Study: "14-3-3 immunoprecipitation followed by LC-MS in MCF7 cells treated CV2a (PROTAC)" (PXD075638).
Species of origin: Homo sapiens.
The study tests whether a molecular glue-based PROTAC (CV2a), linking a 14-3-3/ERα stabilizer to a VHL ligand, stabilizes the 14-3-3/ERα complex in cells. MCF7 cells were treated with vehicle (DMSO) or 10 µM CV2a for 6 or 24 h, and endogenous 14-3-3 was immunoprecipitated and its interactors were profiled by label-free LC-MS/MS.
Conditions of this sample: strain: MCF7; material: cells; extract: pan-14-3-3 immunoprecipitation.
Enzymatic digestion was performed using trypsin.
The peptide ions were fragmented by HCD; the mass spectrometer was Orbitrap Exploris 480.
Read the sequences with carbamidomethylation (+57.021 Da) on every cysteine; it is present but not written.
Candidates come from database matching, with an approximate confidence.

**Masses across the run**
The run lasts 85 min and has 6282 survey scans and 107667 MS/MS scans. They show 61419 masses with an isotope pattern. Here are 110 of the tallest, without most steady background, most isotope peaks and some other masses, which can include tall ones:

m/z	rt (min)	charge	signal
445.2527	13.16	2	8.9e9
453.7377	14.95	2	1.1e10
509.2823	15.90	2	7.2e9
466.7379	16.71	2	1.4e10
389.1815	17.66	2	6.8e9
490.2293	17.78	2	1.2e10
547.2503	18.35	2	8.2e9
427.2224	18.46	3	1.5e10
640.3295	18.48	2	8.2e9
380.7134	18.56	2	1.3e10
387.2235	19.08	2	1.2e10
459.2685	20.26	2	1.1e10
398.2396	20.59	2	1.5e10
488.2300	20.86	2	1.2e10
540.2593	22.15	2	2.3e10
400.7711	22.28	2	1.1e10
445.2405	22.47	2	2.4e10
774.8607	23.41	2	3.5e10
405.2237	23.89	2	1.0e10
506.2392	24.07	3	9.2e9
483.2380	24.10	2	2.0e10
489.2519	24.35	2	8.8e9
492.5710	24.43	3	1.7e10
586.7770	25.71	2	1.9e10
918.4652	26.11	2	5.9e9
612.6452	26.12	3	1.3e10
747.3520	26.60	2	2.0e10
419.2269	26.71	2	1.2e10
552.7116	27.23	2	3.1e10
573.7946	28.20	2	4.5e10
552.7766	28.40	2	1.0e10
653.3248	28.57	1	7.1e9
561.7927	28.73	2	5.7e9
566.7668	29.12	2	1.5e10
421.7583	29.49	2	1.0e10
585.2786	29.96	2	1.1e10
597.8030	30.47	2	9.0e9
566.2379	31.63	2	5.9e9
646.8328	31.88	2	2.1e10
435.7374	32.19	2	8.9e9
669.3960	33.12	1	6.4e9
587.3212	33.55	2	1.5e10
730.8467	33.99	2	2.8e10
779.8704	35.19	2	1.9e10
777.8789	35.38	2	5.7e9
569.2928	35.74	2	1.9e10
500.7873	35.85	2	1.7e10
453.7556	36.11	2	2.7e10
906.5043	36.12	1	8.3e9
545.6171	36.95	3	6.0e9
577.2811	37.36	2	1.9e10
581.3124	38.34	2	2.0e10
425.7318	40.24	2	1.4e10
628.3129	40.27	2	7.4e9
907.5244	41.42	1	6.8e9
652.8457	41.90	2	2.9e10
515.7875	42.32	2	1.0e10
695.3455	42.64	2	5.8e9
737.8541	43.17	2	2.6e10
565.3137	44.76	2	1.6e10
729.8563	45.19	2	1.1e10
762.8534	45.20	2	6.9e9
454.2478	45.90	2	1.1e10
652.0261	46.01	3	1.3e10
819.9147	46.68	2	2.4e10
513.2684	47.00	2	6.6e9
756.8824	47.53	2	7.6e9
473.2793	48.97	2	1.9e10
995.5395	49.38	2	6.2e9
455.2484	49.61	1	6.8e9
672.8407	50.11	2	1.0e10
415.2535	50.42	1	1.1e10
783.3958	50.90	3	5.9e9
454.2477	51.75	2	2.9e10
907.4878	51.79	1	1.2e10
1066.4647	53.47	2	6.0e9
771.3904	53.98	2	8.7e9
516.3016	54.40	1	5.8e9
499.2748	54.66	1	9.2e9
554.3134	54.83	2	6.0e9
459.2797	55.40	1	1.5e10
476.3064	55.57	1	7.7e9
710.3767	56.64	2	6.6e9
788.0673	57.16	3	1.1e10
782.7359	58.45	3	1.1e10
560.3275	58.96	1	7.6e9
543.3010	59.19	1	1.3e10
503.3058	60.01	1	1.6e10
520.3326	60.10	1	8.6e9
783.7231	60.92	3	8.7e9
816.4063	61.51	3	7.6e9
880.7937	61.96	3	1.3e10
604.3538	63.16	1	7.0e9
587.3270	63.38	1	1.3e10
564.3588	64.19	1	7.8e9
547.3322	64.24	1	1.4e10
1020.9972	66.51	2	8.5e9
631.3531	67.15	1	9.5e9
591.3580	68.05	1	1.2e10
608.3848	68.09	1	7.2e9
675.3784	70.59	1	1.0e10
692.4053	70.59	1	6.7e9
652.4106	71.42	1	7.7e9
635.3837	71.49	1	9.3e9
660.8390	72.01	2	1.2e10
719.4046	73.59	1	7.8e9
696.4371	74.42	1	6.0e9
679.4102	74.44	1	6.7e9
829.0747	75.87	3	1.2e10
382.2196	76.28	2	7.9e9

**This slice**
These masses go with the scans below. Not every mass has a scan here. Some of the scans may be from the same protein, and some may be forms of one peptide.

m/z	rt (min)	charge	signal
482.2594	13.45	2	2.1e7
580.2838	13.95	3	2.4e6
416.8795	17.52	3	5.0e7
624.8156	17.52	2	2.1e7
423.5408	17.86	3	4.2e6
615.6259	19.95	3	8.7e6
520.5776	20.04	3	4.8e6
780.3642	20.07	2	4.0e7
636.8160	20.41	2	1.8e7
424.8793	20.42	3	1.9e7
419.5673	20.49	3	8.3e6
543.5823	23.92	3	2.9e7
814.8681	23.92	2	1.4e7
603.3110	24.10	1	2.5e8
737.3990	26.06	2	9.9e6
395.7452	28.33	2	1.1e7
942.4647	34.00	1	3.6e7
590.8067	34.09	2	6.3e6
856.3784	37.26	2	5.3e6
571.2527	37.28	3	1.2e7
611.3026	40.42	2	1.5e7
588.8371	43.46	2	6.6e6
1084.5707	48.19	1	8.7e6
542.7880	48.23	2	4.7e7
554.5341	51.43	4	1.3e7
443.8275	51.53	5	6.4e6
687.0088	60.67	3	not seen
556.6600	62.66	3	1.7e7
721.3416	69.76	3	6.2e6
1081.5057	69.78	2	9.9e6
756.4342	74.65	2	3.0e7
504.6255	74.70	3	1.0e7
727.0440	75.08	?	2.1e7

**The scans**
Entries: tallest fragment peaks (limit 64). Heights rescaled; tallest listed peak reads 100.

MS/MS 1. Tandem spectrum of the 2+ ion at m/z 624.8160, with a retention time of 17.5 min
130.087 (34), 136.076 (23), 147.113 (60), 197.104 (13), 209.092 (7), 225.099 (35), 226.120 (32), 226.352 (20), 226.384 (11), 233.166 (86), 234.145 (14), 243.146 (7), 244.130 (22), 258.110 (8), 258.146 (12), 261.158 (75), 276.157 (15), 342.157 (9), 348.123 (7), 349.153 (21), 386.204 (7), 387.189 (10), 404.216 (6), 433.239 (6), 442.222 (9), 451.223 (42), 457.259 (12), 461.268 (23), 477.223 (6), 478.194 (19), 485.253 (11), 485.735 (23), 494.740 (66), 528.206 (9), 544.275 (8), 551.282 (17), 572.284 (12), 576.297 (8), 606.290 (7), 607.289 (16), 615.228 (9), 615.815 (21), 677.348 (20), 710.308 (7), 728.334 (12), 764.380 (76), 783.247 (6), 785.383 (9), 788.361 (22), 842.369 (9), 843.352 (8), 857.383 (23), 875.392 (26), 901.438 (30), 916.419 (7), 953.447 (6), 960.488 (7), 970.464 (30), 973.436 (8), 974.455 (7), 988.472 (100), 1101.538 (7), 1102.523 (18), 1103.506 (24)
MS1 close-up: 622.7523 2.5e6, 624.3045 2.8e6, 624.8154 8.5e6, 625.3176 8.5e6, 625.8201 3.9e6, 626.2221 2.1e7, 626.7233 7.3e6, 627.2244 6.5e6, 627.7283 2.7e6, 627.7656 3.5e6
Call: FLSHSTDSLNK [near certain]
Protein: A-kinase anchor protein 13 (AKAP13, Q12802)
Matched peaks:
130.087: y1-NH3
147.113: y1
197.104: SH-CO internal
225.099: SH internal
233.166: a2
243.146: b2-H2O
244.130: y2-NH3
261.158: b2
442.222: y8-H2O^2
451.223: y8^2
457.259: a4
461.268: y4
485.253: b4
485.735: b9-H2O^2
494.740: b9^2
551.282: y10^2
572.284: b5
576.297: y5
615.815: parent-H2O^2
677.348: y6
764.380: y7
788.361: b7
857.383: b8-H2O
875.392: b8
901.438: y8
970.464: b9-H2O
988.472: b9
1102.523: b10

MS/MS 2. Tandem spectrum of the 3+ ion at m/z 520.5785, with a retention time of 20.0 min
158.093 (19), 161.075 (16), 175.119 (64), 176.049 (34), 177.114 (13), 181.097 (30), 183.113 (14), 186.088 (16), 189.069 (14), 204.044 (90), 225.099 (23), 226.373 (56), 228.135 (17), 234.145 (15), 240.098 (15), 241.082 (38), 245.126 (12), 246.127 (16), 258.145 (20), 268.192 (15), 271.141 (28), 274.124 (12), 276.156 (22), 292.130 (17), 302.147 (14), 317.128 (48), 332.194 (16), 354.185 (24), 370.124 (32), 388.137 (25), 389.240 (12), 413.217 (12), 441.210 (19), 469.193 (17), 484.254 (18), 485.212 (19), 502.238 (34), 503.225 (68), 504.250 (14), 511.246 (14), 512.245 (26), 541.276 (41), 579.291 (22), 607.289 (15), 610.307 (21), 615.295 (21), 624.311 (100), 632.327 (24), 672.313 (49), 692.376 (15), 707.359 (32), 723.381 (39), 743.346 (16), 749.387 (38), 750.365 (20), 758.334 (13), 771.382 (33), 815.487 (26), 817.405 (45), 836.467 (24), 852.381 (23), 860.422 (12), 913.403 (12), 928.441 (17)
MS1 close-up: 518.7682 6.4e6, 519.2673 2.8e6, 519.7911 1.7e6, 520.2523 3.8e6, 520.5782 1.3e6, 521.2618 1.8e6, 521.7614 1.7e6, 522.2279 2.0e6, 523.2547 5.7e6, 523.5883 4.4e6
Call: EEEVQQGQQDLEK [very likely]
Protein: A-kinase anchor protein 13 (AKAP13, Q12802)
Matched peaks:
241.082: b2-H2O
258.145: y2-H2O
276.156: y2
370.124: b3-H2O
388.137: b3
389.240: y3
469.193: b4-H2O
615.295: y5-NH3
632.327: y5
817.405: y7
928.441: y8-NH3

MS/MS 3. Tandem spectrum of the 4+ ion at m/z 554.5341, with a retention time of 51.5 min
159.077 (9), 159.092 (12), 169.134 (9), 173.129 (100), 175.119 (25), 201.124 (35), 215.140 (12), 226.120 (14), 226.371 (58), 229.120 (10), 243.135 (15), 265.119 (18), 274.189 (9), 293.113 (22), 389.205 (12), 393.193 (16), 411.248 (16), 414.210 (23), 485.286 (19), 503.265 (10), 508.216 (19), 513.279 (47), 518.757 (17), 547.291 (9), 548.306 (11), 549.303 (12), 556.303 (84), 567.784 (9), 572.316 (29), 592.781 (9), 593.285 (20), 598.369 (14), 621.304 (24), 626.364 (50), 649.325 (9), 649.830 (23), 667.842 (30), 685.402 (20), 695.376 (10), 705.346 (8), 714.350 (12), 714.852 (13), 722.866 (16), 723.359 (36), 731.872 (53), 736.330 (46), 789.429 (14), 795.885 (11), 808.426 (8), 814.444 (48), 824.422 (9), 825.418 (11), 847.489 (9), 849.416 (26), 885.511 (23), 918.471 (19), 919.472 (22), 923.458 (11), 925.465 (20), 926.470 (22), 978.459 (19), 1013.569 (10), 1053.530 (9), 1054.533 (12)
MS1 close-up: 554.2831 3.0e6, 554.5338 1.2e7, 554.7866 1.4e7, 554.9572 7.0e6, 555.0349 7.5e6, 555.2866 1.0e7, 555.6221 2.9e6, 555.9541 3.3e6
Call: RQEVIYELMQTEFHHVR [near certain]
Protein: A-kinase anchor protein 13 (AKAP13, Q12802)
Matched peaks:
175.119: y1
274.189: y2
411.248: y3
414.210: b3
513.279: b4
518.757: y8-NH3^2
548.306: y4
592.781: y9^2
598.369: a5
626.364: b5
649.325: y10^2
695.376: y5
789.429: b6
824.422: y6
918.471: b7
919.472: b7+i
925.465: y7
926.470: y7+i
1053.530: y8
1054.533: y8+i
Probable second peptide in the scan: RTVQSLEIDLDSMR [z=3] - y3 393.193, b4 485.286, y4 508.216, b5 572.316, y5 621.304, b6 685.402, y6 736.330, b7 814.444, y7 849.416, y8 978.459

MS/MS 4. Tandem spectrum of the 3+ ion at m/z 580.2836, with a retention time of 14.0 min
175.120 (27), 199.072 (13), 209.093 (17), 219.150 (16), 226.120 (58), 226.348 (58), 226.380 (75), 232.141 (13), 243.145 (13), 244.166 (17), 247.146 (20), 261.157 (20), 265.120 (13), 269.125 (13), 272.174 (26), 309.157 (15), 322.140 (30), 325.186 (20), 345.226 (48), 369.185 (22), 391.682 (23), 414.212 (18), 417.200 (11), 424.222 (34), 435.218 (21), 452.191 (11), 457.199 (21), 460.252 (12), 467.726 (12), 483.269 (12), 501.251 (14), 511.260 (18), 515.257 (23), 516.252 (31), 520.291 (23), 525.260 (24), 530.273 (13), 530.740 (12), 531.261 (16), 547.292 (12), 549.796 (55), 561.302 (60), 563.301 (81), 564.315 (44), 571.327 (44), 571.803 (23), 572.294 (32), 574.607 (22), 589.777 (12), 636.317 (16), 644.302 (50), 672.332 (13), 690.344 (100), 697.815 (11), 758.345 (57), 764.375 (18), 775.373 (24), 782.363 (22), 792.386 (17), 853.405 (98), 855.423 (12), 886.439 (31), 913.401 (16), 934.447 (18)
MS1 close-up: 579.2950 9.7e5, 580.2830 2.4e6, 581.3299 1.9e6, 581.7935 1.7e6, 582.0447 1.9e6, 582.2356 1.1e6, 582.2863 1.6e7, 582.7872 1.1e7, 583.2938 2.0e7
Call: RQETENKYETDLGR [near certain]
Protein: SH3 and multiple ankyrin repeat domains protein 2 (SHANK2, Q9UPX8)
Matched peaks:
175.120: y1
232.141: y2
345.226: y3
414.212: b3
460.252: y4
515.257: b4
516.252: b8-H2O^2
525.260: b8^2
561.302: y5
574.607: parent-NH3^3
589.777: b9^2
644.302: b5
672.332: y6-H2O
690.344: y6
697.815: b11^2
758.345: b6
853.405: y7
886.439: b7

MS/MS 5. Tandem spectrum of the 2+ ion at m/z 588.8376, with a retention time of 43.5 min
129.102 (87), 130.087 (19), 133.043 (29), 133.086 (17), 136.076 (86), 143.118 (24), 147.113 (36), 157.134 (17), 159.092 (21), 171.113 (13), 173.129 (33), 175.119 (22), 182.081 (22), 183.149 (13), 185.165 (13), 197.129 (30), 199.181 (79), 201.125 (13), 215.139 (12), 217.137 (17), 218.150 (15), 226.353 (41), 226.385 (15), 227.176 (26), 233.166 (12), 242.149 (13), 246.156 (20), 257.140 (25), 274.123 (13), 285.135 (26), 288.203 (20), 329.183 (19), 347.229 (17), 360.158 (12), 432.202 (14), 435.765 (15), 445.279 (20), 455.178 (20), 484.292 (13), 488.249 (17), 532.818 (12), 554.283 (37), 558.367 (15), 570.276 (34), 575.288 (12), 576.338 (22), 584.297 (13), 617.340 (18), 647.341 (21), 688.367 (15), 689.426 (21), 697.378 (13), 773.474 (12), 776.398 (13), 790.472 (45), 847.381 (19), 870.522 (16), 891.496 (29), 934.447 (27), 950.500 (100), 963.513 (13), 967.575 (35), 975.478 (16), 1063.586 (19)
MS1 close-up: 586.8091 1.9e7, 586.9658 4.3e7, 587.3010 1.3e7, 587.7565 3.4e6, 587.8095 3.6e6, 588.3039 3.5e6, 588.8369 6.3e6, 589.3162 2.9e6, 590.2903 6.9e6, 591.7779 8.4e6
Call: ILCTLTQSLK [near certain]
Protein: SH3 and multiple ankyrin repeat domains protein 2 (SHANK2, Q9UPX8)
Matched peaks:
129.102: y1-H2O
130.087: y1-NH3
133.043: imm(C(cam))
147.113: y1
199.181: a2
227.176: b2
329.183: QSL internal
347.229: y3
488.249: b4
576.338: y5
689.426: y6
790.472: y7
950.500: y8
1063.586: y9

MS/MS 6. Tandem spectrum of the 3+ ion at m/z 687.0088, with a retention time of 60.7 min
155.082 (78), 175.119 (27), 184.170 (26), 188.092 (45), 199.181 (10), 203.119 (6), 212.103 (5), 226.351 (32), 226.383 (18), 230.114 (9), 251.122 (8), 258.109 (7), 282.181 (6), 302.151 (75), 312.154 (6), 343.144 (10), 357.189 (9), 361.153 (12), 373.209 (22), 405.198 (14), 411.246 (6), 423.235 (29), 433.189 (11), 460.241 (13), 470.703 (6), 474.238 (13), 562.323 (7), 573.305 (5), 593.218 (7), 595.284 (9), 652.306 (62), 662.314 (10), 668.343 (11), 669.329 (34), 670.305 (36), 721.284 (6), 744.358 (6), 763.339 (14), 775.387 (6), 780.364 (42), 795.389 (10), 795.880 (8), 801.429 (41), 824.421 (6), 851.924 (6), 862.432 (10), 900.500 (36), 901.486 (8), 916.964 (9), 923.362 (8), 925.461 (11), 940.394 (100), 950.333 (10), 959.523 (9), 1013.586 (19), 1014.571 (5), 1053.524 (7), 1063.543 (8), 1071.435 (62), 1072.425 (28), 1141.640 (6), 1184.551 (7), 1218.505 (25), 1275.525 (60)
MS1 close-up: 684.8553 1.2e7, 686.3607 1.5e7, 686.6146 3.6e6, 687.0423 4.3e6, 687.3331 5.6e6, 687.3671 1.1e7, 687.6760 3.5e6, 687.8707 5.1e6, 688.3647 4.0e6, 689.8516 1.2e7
Relative to scan 3, this peptide measures about 156.10 Da lighter. Shared peaks include scan 3's y1, y3, y6, y7 and y8. Moved by the same mass: scan 3's b3 to 258.109 (b2 here).
Call: QEVIYELMQTEFHHVR [very likely]
Protein: A-kinase anchor protein 13 (AKAP13, Q12802)
Matched peaks:
175.119: y1
230.114: a2
258.109: b2
411.246: y3
744.358: b6-H2O
795.389: y12^2
824.421: y6
851.924: y13^2
925.461: y7
1053.524: y8
1184.551: y9

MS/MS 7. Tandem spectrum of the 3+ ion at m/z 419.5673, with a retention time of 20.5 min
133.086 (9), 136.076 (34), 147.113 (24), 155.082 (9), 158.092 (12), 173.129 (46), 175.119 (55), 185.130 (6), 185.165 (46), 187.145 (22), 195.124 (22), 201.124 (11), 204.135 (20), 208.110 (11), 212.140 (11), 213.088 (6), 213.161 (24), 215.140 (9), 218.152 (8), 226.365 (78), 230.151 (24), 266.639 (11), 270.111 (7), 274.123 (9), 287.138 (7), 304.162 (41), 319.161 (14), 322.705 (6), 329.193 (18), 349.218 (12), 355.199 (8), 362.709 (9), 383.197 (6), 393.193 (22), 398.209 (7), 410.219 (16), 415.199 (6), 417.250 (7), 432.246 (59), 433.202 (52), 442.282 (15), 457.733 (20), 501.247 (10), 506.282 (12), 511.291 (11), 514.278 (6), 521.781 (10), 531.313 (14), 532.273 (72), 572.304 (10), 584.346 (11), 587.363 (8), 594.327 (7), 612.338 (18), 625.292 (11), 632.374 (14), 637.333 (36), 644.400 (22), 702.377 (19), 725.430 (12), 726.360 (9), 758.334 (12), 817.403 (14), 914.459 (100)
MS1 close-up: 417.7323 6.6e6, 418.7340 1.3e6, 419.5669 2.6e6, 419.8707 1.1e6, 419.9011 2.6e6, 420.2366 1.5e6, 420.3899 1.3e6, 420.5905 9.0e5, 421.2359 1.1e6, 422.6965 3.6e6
Call: ITKPDGIVEER [near certain]
Protein: HCLS1-associated protein X-1 (HAX1, O00165)
Matched peaks:
158.092: y1-NH3
175.119: y1
187.145: a2
215.140: b2
266.639: y4^2
270.111: PDG internal
287.138: y2-NH3
304.162: y2
415.199: y3-H2O
433.202: y3
457.733: y8^2
521.781: y9^2
532.273: y4
572.304: y10^2
594.327: b6-H2O
612.338: b6
702.377: y6
725.430: b7
817.403: y7
914.459: y8

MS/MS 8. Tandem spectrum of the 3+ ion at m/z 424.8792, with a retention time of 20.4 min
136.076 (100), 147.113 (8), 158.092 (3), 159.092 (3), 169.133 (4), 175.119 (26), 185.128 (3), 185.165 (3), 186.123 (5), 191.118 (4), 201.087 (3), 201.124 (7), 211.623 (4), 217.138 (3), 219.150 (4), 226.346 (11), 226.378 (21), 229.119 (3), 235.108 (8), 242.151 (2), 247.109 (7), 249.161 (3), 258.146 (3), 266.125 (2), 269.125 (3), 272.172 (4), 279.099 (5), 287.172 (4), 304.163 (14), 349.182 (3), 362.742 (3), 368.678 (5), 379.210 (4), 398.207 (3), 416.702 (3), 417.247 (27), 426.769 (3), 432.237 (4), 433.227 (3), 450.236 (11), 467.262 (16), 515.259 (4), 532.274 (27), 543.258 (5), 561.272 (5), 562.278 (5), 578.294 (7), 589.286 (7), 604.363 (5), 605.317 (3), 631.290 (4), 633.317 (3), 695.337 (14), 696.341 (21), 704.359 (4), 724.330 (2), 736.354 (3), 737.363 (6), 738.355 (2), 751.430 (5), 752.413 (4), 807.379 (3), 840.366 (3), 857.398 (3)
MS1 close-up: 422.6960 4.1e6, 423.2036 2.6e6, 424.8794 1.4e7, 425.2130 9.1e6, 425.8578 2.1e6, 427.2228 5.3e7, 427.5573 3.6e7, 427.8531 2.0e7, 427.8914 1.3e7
Call: KGTYQYDLER [near certain]
Protein: A-kinase anchor protein 13 (AKAP13, Q12802)
Matched peaks:
136.076: imm(Y)
158.092: y1-NH3
175.119: y1
186.123: b2
201.124: DL-CO internal
229.119: DL internal
279.099: YD internal
287.172: b3
304.163: y2
417.247: y3
450.236: b4
532.274: y4
561.272: b5-NH3
578.294: b5
695.337: y5
724.330: b6-NH3

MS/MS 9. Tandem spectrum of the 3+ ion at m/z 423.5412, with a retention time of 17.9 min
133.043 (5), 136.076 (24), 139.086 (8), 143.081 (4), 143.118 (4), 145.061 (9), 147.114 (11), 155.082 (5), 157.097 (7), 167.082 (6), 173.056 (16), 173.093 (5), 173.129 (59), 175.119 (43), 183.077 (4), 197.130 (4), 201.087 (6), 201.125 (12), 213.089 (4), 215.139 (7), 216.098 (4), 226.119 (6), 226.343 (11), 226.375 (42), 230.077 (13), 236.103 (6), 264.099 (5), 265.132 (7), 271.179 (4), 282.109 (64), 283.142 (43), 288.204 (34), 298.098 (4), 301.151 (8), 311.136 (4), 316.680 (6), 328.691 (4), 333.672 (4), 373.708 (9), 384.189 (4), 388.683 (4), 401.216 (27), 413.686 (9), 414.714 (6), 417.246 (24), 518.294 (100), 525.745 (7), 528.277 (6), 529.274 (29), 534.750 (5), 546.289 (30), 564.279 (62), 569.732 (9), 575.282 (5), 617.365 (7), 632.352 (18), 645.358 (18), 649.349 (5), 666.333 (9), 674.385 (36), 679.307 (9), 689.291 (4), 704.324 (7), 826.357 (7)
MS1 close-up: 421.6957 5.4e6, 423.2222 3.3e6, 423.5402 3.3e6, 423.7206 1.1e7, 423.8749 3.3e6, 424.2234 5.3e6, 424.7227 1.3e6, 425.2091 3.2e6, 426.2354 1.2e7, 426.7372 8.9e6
Call: SLEICHPQER [very likely]
Protein: Acyl-coenzyme A thioesterase 9, mitochondrial (ACOT9, Q9Y305)
Matched peaks:
133.043: imm(C(cam))
173.129: a2
175.119: y1
201.125: b2
333.672: y5^2
413.686: y6^2
525.745: y8-H2O^2
529.274: y4
534.750: y8^2
666.333: y5
826.357: y6

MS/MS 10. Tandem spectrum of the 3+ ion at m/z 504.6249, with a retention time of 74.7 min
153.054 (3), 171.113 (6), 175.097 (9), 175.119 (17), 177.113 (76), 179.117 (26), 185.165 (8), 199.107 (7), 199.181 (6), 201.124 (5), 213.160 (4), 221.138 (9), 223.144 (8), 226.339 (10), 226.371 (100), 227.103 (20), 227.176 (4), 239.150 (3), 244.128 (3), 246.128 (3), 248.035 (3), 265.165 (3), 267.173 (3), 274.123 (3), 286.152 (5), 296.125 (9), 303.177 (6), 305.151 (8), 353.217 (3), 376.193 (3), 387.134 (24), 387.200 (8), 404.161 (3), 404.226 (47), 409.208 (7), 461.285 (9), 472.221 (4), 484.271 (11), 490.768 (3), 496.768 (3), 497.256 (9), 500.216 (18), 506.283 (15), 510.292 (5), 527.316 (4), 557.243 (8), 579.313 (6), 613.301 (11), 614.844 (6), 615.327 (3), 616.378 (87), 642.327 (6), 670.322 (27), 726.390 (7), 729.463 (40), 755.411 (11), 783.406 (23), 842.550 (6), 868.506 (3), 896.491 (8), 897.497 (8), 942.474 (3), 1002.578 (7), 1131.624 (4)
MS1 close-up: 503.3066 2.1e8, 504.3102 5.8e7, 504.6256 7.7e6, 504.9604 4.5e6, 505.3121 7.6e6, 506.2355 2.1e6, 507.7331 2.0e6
Call: LGIPECILLVTQR [near certain]
Protein: A-kinase anchor protein 13 (AKAP13, Q12802)
Matched peaks:
171.113: b2
175.119: y1
286.152: y2-NH3
303.177: y2
387.134: PEC internal
387.200: y3-NH3
404.226: y3
500.216: IPEC internal
510.292: b5
613.301: PECIL internal
614.844: y10^2
616.378: y5
642.327: a6
670.322: b6
726.390: PECILL internal
729.463: y6
755.411: a7
783.406: b7
842.550: y7
896.491: b8
897.497: b8+i
1002.578: y8
1131.624: y9

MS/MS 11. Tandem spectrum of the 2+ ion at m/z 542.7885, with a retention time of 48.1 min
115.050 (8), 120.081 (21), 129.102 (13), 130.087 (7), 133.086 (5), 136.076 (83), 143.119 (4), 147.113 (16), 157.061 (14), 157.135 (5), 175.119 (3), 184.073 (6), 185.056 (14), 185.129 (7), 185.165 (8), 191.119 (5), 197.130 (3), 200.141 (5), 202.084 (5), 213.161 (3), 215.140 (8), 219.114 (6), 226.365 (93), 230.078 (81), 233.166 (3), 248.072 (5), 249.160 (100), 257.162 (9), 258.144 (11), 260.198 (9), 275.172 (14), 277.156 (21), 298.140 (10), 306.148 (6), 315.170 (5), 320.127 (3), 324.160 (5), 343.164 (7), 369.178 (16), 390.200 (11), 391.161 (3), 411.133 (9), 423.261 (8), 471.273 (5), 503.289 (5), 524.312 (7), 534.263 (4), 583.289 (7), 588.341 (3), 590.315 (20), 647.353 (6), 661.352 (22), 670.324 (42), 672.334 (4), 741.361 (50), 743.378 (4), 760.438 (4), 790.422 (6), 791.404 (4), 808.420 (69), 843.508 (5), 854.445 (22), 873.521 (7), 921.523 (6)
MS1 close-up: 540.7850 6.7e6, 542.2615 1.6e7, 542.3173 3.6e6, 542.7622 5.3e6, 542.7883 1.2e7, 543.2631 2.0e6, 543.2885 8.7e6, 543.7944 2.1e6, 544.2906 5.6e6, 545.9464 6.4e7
Call: YIFASLDQK [near certain]
Protein: A-kinase anchor protein 13 (AKAP13, Q12802)
Matched peaks:
120.081: imm(F)
129.102: y1-H2O
130.087: y1-NH3
136.076: imm(Y)
147.113: y1
191.119: FA-CO internal
219.114: FA internal
249.160: a2
257.162: y2-H2O
258.144: y2-NH3
275.172: y2
277.156: b2
306.148: FAS internal
390.200: y3
590.315: y5
661.352: y6
808.420: y7

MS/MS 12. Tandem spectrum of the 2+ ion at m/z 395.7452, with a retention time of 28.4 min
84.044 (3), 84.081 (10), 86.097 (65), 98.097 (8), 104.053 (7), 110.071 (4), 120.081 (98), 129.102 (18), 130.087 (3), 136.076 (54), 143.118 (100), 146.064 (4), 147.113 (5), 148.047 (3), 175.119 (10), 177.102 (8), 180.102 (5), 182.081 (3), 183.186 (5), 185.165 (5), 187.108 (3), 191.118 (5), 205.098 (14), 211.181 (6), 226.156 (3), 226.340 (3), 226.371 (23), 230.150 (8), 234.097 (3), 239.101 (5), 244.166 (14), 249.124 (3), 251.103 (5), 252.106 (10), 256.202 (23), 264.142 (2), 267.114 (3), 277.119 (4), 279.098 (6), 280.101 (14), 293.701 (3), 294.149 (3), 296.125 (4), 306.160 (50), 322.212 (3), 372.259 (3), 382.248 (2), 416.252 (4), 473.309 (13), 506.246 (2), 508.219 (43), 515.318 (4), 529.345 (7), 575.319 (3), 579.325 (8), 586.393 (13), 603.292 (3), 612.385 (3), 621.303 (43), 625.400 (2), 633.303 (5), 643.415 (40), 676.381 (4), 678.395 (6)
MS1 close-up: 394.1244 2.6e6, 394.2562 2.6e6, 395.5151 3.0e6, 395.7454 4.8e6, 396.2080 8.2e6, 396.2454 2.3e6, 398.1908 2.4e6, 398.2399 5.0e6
Call: FGLTKPK [near certain]
Protein: A-kinase anchor protein 13 (AKAP13, Q12802)
Matched peaks:
84.081: imm(K-NH3)
86.097: imm(L/I)
120.081: imm(F)
129.102: y1-H2O
130.087: y1-NH3
147.113: y1
177.102: a2
205.098: b2
226.156: y2-H2O
244.166: y2
293.701: y5^2
322.212: y6^2
372.259: y3
473.309: y4
586.393: y5
625.400: y6-H2O
643.415: y6

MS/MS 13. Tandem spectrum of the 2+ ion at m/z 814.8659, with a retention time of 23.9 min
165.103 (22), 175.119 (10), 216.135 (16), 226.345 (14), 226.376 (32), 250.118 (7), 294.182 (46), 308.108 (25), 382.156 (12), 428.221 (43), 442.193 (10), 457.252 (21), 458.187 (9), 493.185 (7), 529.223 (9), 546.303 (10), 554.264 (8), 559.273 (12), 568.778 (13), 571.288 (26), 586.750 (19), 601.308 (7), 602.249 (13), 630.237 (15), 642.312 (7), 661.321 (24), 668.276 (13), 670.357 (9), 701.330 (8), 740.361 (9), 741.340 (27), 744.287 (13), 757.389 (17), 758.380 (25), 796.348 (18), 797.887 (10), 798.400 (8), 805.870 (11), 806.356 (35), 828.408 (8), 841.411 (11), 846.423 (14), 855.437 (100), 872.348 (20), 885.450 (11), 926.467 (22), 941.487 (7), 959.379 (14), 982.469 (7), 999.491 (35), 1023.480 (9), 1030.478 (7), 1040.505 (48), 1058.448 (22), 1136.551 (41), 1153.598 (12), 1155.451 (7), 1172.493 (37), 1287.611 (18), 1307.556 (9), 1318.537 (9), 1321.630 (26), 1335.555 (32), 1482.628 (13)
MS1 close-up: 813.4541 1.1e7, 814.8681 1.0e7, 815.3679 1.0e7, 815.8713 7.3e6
Call: FCGQHNQSVNYFK [near certain]
Protein: A-kinase anchor protein 13 (AKAP13, Q12802)
Matched peaks:
294.182: y2
308.108: b2
493.185: b4
554.264: y4-NH3
568.778: y9^2
571.288: y4
586.750: b10^2
661.321: y11^2
668.276: b11^2
670.357: y5
740.361: y6-NH3
741.340: y12^2
744.287: b6
757.389: y6
805.870: parent-H2O^2
806.356: parent-NH3^2
872.348: b7
885.450: y7
959.379: b8
982.469: y8-NH3
999.491: y8
1058.448: b9
1136.551: y9
1172.493: b10
1307.556: a11
1318.537: b11-NH3
1321.630: y11
1335.555: b11
1482.628: b12

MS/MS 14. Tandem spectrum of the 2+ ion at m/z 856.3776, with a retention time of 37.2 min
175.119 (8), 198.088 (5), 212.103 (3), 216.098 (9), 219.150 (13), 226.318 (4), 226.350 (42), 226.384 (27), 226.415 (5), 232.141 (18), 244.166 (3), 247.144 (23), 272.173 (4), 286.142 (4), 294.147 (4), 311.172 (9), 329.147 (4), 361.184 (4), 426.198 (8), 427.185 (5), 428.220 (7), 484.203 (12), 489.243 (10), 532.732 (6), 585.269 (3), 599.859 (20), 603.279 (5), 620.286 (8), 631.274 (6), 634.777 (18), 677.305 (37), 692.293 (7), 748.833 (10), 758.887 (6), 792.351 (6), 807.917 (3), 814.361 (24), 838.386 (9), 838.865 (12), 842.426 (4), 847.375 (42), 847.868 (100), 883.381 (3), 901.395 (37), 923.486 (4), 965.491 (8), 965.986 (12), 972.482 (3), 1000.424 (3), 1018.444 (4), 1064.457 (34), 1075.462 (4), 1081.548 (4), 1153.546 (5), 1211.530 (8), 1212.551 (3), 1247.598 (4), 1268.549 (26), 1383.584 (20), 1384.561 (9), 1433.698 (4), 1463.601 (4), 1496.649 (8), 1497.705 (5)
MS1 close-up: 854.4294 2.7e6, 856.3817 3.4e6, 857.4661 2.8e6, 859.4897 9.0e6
Call: QSLDGFYSHGMGAEGR [near certain]
Protein: A-kinase anchor protein 13 (AKAP13, Q12802)
Matched peaks:
175.119: y1
198.088: b2-H2O
216.098: b2
232.141: y2
286.142: LDG internal
311.172: b3-H2O
361.184: y3
426.198: b4-H2O
427.185: b4-NH3
484.203: b5-NH3
489.243: y5
532.732: y10^2
620.286: y6
631.274: b6-NH3
634.777: y12^2
677.305: y7
692.293: y13^2
748.833: y14^2
792.351: y15^2
814.361: y8
847.375: parent-H2O^2
847.868: parent-NH3^2
883.381: y9-H2O
901.395: y9
1064.457: y10
1211.530: y11
1268.549: y12
1383.584: y13
1463.601: b14-NH3
1496.649: y14

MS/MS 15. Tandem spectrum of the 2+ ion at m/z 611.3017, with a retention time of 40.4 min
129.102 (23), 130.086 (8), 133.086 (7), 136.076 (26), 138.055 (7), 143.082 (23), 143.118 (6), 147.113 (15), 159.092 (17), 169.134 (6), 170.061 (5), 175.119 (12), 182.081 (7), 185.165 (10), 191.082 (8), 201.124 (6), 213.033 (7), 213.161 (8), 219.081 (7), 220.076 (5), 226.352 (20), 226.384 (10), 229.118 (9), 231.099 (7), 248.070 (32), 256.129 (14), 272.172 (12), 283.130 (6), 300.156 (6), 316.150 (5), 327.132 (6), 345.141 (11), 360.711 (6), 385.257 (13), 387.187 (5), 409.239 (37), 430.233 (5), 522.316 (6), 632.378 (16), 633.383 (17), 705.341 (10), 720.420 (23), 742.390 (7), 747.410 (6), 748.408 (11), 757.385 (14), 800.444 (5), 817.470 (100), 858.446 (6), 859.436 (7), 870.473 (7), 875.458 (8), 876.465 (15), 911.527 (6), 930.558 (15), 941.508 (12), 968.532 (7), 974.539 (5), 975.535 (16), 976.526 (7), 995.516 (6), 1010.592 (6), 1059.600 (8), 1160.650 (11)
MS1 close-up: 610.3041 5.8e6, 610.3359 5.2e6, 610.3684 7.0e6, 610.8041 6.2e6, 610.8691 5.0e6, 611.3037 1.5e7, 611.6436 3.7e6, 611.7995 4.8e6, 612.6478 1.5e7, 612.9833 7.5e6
Call: SCVQDPVAAFK [very likely]
Protein: Protein TANC1 (TANC1, Q9C0D5)
Matched peaks:
129.102: y1-H2O
130.086: y1-NH3
147.113: y1
220.076: a2
248.070: b2
632.378: y6
747.410: y7
858.446: y8-NH3
875.458: y8
974.539: y9

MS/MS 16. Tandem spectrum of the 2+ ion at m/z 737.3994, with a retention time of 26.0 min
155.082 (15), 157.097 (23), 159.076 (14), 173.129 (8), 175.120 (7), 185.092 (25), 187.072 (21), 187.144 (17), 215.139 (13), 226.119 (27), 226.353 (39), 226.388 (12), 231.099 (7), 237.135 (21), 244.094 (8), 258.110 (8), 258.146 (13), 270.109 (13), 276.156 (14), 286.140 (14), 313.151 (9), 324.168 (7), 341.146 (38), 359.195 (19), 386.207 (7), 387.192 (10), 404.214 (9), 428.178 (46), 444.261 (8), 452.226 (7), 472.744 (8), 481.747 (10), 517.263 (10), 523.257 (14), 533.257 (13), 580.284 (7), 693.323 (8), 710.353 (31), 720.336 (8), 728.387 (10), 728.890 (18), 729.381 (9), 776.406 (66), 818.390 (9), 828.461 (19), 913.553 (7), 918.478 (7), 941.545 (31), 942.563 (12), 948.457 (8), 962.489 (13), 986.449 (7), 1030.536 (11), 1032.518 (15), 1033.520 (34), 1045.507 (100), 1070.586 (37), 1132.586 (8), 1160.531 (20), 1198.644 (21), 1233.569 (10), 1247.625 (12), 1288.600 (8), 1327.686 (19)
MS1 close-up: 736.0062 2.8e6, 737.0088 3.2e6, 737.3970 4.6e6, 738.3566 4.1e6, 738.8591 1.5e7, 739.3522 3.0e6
Call: SLSRPSSLIEQEK [near certain]
Protein: A-kinase anchor protein 13 (AKAP13, Q12802)
Matched peaks:
173.129: a2
258.146: y2-H2O
276.156: y2
386.207: y3-H2O
387.192: y3-NH3
404.214: y3
444.261: b4
533.257: y4
728.387: parent-H2O^2
728.890: parent-NH3^2
828.461: b8
913.553: a9
941.545: b9
1030.536: y9
1070.586: b10
1198.644: b11
1327.686: b12
Probable second peptide in the scan: SPQDPGDPVQYNR [z=2] - y1 175.120, b2 185.092, b3 313.151, b4 428.178, y3 452.226, y4 580.284, y6 776.406, y8 948.457, y9 1045.507, y10 1160.531, y11 1288.600

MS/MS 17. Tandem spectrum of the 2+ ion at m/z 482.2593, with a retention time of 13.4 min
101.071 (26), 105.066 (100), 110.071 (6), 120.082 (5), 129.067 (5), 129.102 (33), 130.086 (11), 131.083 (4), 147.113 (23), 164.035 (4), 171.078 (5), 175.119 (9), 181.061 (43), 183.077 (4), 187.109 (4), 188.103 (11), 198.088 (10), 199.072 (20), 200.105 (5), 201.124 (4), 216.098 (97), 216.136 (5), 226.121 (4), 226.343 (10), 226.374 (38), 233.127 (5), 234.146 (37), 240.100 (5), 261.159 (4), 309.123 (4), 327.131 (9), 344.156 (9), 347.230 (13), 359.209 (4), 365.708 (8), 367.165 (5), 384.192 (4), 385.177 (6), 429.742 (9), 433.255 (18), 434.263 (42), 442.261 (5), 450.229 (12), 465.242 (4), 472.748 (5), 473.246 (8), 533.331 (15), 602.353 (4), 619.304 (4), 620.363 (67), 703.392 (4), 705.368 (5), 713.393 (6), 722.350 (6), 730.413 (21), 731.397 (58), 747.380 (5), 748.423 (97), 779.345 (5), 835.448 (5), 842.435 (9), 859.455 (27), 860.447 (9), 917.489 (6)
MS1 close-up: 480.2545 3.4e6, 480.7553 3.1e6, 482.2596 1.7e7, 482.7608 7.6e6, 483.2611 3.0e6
Call: SQQSVSLSK [near certain]
Protein: A-kinase anchor protein 13 (AKAP13, Q12802)
Matched peaks:
101.071: imm(Q)
129.102: y1-H2O
130.086: y1-NH3
147.113: y1
187.109: SV internal
188.103: a2
198.088: b2-H2O
199.072: b2-NH3
201.124: SL internal
216.098: b2
216.136: y2-H2O
234.146: y2
327.131: b3-NH3
344.156: b3
347.230: y3
365.708: y7-H2O^2
429.742: y8-H2O^2
434.263: y4
533.331: y5
602.353: y6-H2O
620.363: y6
730.413: y7-H2O
731.397: y7-NH3
748.423: y7
859.455: y8-NH3

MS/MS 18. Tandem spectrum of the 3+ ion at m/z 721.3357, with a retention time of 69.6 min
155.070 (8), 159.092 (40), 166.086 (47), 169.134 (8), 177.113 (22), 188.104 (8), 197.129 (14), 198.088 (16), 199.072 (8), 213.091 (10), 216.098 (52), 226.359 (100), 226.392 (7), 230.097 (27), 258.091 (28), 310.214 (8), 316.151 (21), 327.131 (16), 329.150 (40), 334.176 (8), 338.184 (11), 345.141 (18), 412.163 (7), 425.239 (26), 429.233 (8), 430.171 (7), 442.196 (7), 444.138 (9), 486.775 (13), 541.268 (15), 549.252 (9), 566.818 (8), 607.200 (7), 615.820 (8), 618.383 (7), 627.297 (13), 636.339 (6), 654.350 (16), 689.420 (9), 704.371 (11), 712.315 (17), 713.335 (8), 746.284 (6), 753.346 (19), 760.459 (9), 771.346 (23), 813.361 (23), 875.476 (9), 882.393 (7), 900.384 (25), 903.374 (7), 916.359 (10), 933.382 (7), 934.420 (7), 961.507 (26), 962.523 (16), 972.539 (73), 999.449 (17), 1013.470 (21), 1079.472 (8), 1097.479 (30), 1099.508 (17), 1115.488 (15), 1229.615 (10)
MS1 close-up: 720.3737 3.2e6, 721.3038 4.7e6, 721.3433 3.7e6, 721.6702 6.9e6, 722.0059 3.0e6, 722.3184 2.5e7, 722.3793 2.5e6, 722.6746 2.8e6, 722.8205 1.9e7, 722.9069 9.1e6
Call: ENWCTIEPCPDAASLLASK [very likely]
Protein: A-kinase anchor protein 13 (AKAP13, Q12802)
Matched peaks:
159.092: imm(W)
216.098: a2
345.141: DAAS internal
412.163: b3-H2O
429.233: y9-H2O^2
430.171: b3
442.196: PDAAS internal
486.775: y10^2
618.383: y6
689.420: y7
760.459: y8
875.476: y9
916.359: b7-NH3
933.382: b7
972.539: y10
1229.615: y12

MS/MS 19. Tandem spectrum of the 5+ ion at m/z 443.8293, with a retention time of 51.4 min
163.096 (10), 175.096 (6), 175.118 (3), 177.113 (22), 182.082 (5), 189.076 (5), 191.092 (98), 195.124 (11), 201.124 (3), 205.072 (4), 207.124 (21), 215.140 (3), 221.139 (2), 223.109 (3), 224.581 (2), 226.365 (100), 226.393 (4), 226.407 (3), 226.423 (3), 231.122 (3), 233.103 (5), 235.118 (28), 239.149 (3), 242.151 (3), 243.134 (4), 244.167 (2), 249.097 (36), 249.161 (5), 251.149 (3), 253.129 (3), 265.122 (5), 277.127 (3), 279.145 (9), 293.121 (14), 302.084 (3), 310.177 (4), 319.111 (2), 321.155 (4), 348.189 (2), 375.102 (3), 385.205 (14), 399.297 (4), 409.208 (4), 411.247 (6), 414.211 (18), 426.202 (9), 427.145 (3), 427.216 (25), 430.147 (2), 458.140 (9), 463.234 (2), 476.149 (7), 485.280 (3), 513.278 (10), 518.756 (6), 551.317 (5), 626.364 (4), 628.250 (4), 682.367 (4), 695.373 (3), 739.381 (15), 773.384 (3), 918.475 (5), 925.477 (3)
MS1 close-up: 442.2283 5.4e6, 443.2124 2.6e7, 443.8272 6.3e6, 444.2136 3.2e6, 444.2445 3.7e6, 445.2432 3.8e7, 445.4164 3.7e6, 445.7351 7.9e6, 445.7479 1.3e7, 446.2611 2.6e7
The same neutral mass as scan 3, at another charge and at about the same time. Shared peaks include scan 3's b3, b4, b5, b7, y1, y3, y5 and y7.
Call: RQEVIYELMQTEFHHVR [very likely]
Protein: A-kinase anchor protein 13 (AKAP13, Q12802)
Matched peaks:
175.118: y1
348.189: y5^2
411.247: y3
414.211: b3
463.234: y7^2
485.280: a4
513.278: b4
518.756: y8-NH3^2
626.364: b5
695.373: y5
918.475: b7
925.477: y7

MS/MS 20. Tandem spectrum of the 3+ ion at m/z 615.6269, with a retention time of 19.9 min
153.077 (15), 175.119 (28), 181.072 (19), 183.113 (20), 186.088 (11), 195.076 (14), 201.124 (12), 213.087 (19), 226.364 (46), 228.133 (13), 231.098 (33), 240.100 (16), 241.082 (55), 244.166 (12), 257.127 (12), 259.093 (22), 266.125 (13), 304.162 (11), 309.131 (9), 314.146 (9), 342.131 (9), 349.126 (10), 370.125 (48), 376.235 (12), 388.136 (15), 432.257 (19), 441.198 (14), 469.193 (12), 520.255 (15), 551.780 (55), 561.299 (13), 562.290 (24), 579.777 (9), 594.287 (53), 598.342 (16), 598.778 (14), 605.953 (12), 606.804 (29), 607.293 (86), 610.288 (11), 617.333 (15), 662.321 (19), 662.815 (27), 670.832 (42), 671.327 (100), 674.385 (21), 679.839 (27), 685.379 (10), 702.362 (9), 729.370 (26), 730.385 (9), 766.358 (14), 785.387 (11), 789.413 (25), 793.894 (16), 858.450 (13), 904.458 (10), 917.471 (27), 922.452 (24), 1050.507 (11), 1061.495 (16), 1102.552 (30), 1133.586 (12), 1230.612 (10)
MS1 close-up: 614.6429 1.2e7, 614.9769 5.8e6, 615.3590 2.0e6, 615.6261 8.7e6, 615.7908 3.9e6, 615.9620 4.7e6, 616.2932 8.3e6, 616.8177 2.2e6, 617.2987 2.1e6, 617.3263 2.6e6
Against scan 2, this peptide measures about 285.15 Da heavier. Recurring here: that scan's b3. Shifted by that mass: that scan's y2 to 561.299 (y4 here), y3 to 674.385 (y5 here), y5 to 917.471 (y7 here), y7 to 1102.552 (y9 here).
Call: EEEVQQGQQDLEKER [near certain]
Protein: A-kinase anchor protein 13 (AKAP13, Q12802)
Matched peaks:
175.119: y1
186.088: QG internal
228.133: VQ internal
231.098: a2
241.082: b2-H2O
257.127: QQ internal
259.093: b2
304.162: y2
314.146: QQG internal
370.125: b3-H2O
388.136: b3
432.257: y3
469.193: b4-H2O
551.780: y9^2
561.299: y4
606.804: y10-H2O^2
607.293: y10-NH3^2
670.832: y11-H2O^2
671.327: y11-NH3^2
674.385: y5
679.839: y11^2
729.370: y12^2
785.387: y13-NH3^2
789.413: y6
793.894: y13^2
917.471: y7
1102.552: y9
1230.612: y10

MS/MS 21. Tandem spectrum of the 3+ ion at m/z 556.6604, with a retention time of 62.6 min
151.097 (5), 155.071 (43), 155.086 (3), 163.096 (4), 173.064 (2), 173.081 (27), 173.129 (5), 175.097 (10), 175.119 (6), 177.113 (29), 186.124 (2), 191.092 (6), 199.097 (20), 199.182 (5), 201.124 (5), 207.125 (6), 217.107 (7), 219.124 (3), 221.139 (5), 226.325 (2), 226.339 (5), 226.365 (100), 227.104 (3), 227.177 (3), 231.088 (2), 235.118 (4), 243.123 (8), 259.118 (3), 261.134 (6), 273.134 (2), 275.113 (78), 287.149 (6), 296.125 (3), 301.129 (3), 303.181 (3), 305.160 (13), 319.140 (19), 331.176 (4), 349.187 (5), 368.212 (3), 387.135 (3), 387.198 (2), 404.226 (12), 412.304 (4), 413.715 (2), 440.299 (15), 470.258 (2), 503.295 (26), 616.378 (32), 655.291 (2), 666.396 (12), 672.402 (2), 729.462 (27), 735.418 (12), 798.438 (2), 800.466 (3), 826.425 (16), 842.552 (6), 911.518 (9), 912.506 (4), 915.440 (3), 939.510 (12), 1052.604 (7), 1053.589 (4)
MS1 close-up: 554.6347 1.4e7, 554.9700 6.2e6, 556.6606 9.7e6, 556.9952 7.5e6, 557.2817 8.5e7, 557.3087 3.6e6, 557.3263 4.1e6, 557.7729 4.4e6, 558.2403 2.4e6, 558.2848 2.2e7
Relative to scan 10, this peptide measures about 156.11 Da heavier. Shared peaks include scan 10's y1, y2, y3, y5, y6 and y7. Shifted by that mass: that scan's b5 to 666.396 (b6 here), b6 to 826.425 (b7 here), b7 to 939.510 (b8 here), b8 to 1052.604 (b9 here).
Call: RLGIPECILLVTQR [near certain]
Protein: A-kinase anchor protein 13 (AKAP13, Q12802)
Matched peaks:
175.119: y1
303.181: y2
387.135: PEC internal
387.198: y3-NH3
404.226: y3
412.304: a4
413.715: b7^2
440.299: b4
470.258: b8^2
503.295: y4
616.378: y5
666.396: b6
729.462: y6
826.425: b7
842.552: y7
911.518: a8
939.510: b8
1052.604: b9

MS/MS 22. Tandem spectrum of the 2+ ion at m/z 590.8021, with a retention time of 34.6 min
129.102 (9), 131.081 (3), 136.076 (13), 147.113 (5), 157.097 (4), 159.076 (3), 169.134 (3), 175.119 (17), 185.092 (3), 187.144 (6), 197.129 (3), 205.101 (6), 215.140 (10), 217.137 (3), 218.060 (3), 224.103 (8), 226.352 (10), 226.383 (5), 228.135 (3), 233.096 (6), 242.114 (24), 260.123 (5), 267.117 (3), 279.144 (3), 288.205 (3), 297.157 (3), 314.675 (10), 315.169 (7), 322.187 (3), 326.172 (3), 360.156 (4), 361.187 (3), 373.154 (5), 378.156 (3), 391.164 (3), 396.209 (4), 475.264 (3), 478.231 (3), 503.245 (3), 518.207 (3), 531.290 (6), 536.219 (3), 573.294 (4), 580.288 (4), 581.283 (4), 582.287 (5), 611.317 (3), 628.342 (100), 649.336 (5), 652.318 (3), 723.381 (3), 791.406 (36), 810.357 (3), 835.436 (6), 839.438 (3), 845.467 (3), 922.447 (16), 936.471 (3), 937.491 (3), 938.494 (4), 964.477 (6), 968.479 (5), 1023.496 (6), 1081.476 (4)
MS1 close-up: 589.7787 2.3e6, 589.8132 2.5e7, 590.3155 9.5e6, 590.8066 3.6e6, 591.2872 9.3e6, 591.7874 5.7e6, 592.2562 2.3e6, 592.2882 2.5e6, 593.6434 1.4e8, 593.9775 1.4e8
Call: LNTETFGVSGR [long shot]
Protein: Protein LSM14 homolog B (LSM14B, Q9BX40), if the peptide is right
Matched peaks:
175.119: y1
228.135: b2
475.264: y5
582.287: parent-NH3^2
723.381: y7

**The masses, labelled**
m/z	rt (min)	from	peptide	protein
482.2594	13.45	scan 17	SQQSVSLSK	AKAP13
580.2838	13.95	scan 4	RQETENKYETDLGR	SHANK2
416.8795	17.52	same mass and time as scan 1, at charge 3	FLSHSTDSLNK	AKAP13
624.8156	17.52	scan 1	FLSHSTDSLNK	AKAP13
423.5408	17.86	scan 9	SLEICHPQER	ACOT9
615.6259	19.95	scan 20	EEEVQQGQQDLEKER	AKAP13
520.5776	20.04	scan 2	EEEVQQGQQDLEK	AKAP13
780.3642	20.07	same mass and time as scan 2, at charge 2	EEEVQQGQQDLEK	AKAP13
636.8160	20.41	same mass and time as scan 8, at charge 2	KGTYQYDLER	AKAP13
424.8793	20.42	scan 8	KGTYQYDLER	AKAP13
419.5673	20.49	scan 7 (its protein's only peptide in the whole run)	ITKPDGIVEER	HAX1 (rests on one peptide)
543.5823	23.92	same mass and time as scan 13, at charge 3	FCGQHNQSVNYFK	AKAP13
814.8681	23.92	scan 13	FCGQHNQSVNYFK	AKAP13
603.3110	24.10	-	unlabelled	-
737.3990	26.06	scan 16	SLSRPSSLIEQEK	AKAP13
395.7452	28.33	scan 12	FGLTKPK	AKAP13
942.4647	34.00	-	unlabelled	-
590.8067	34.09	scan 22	LNTETFGVSGR (only a guess)	LSM14B, if the peptide is right
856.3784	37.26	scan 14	QSLDGFYSHGMGAEGR	AKAP13
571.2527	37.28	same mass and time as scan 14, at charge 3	QSLDGFYSHGMGAEGR	AKAP13
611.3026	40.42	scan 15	SCVQDPVAAFK	TANC1
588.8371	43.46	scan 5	ILCTLTQSLK	SHANK2
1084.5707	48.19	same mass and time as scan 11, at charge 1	YIFASLDQK	AKAP13
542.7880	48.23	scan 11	YIFASLDQK	AKAP13
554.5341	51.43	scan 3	RQEVIYELMQTEFHHVR	AKAP13
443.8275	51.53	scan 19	RQEVIYELMQTEFHHVR	AKAP13
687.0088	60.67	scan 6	QEVIYELMQTEFHHVR	AKAP13
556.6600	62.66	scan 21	RLGIPECILLVTQR	AKAP13
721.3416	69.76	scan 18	ENWCTIEPCPDAASLLASK	AKAP13
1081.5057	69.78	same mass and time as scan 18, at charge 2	ENWCTIEPCPDAASLLASK	AKAP13
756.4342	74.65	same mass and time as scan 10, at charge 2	LGIPECILLVTQR	AKAP13
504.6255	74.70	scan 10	LGIPECILLVTQR	AKAP13
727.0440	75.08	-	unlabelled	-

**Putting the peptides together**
- Scans 1, 2, 3, 6, 8, 10, 11, 12, 13, 14, 16, 17, 18, 19, 20 and 21: 15 peptides of A-kinase anchor protein 13 (AKAP13, Q12802). These scans cover residues 1391-1409, 1506-1521, 1895-1903, 1925-1935, 1995-2011, 2100-2112, 2136-2149, 2269-2277, 2561-2573, 2623-2637, 2644-2653 and 2774-2780 of its 2813 residues.
- Scans 4 and 5: 2 peptides of SH3 and multiple ankyrin repeat domains protein 2 (SHANK2, Q9UPX8). These scans cover residues 87-96 and 1275-1288 of its 1849 residues.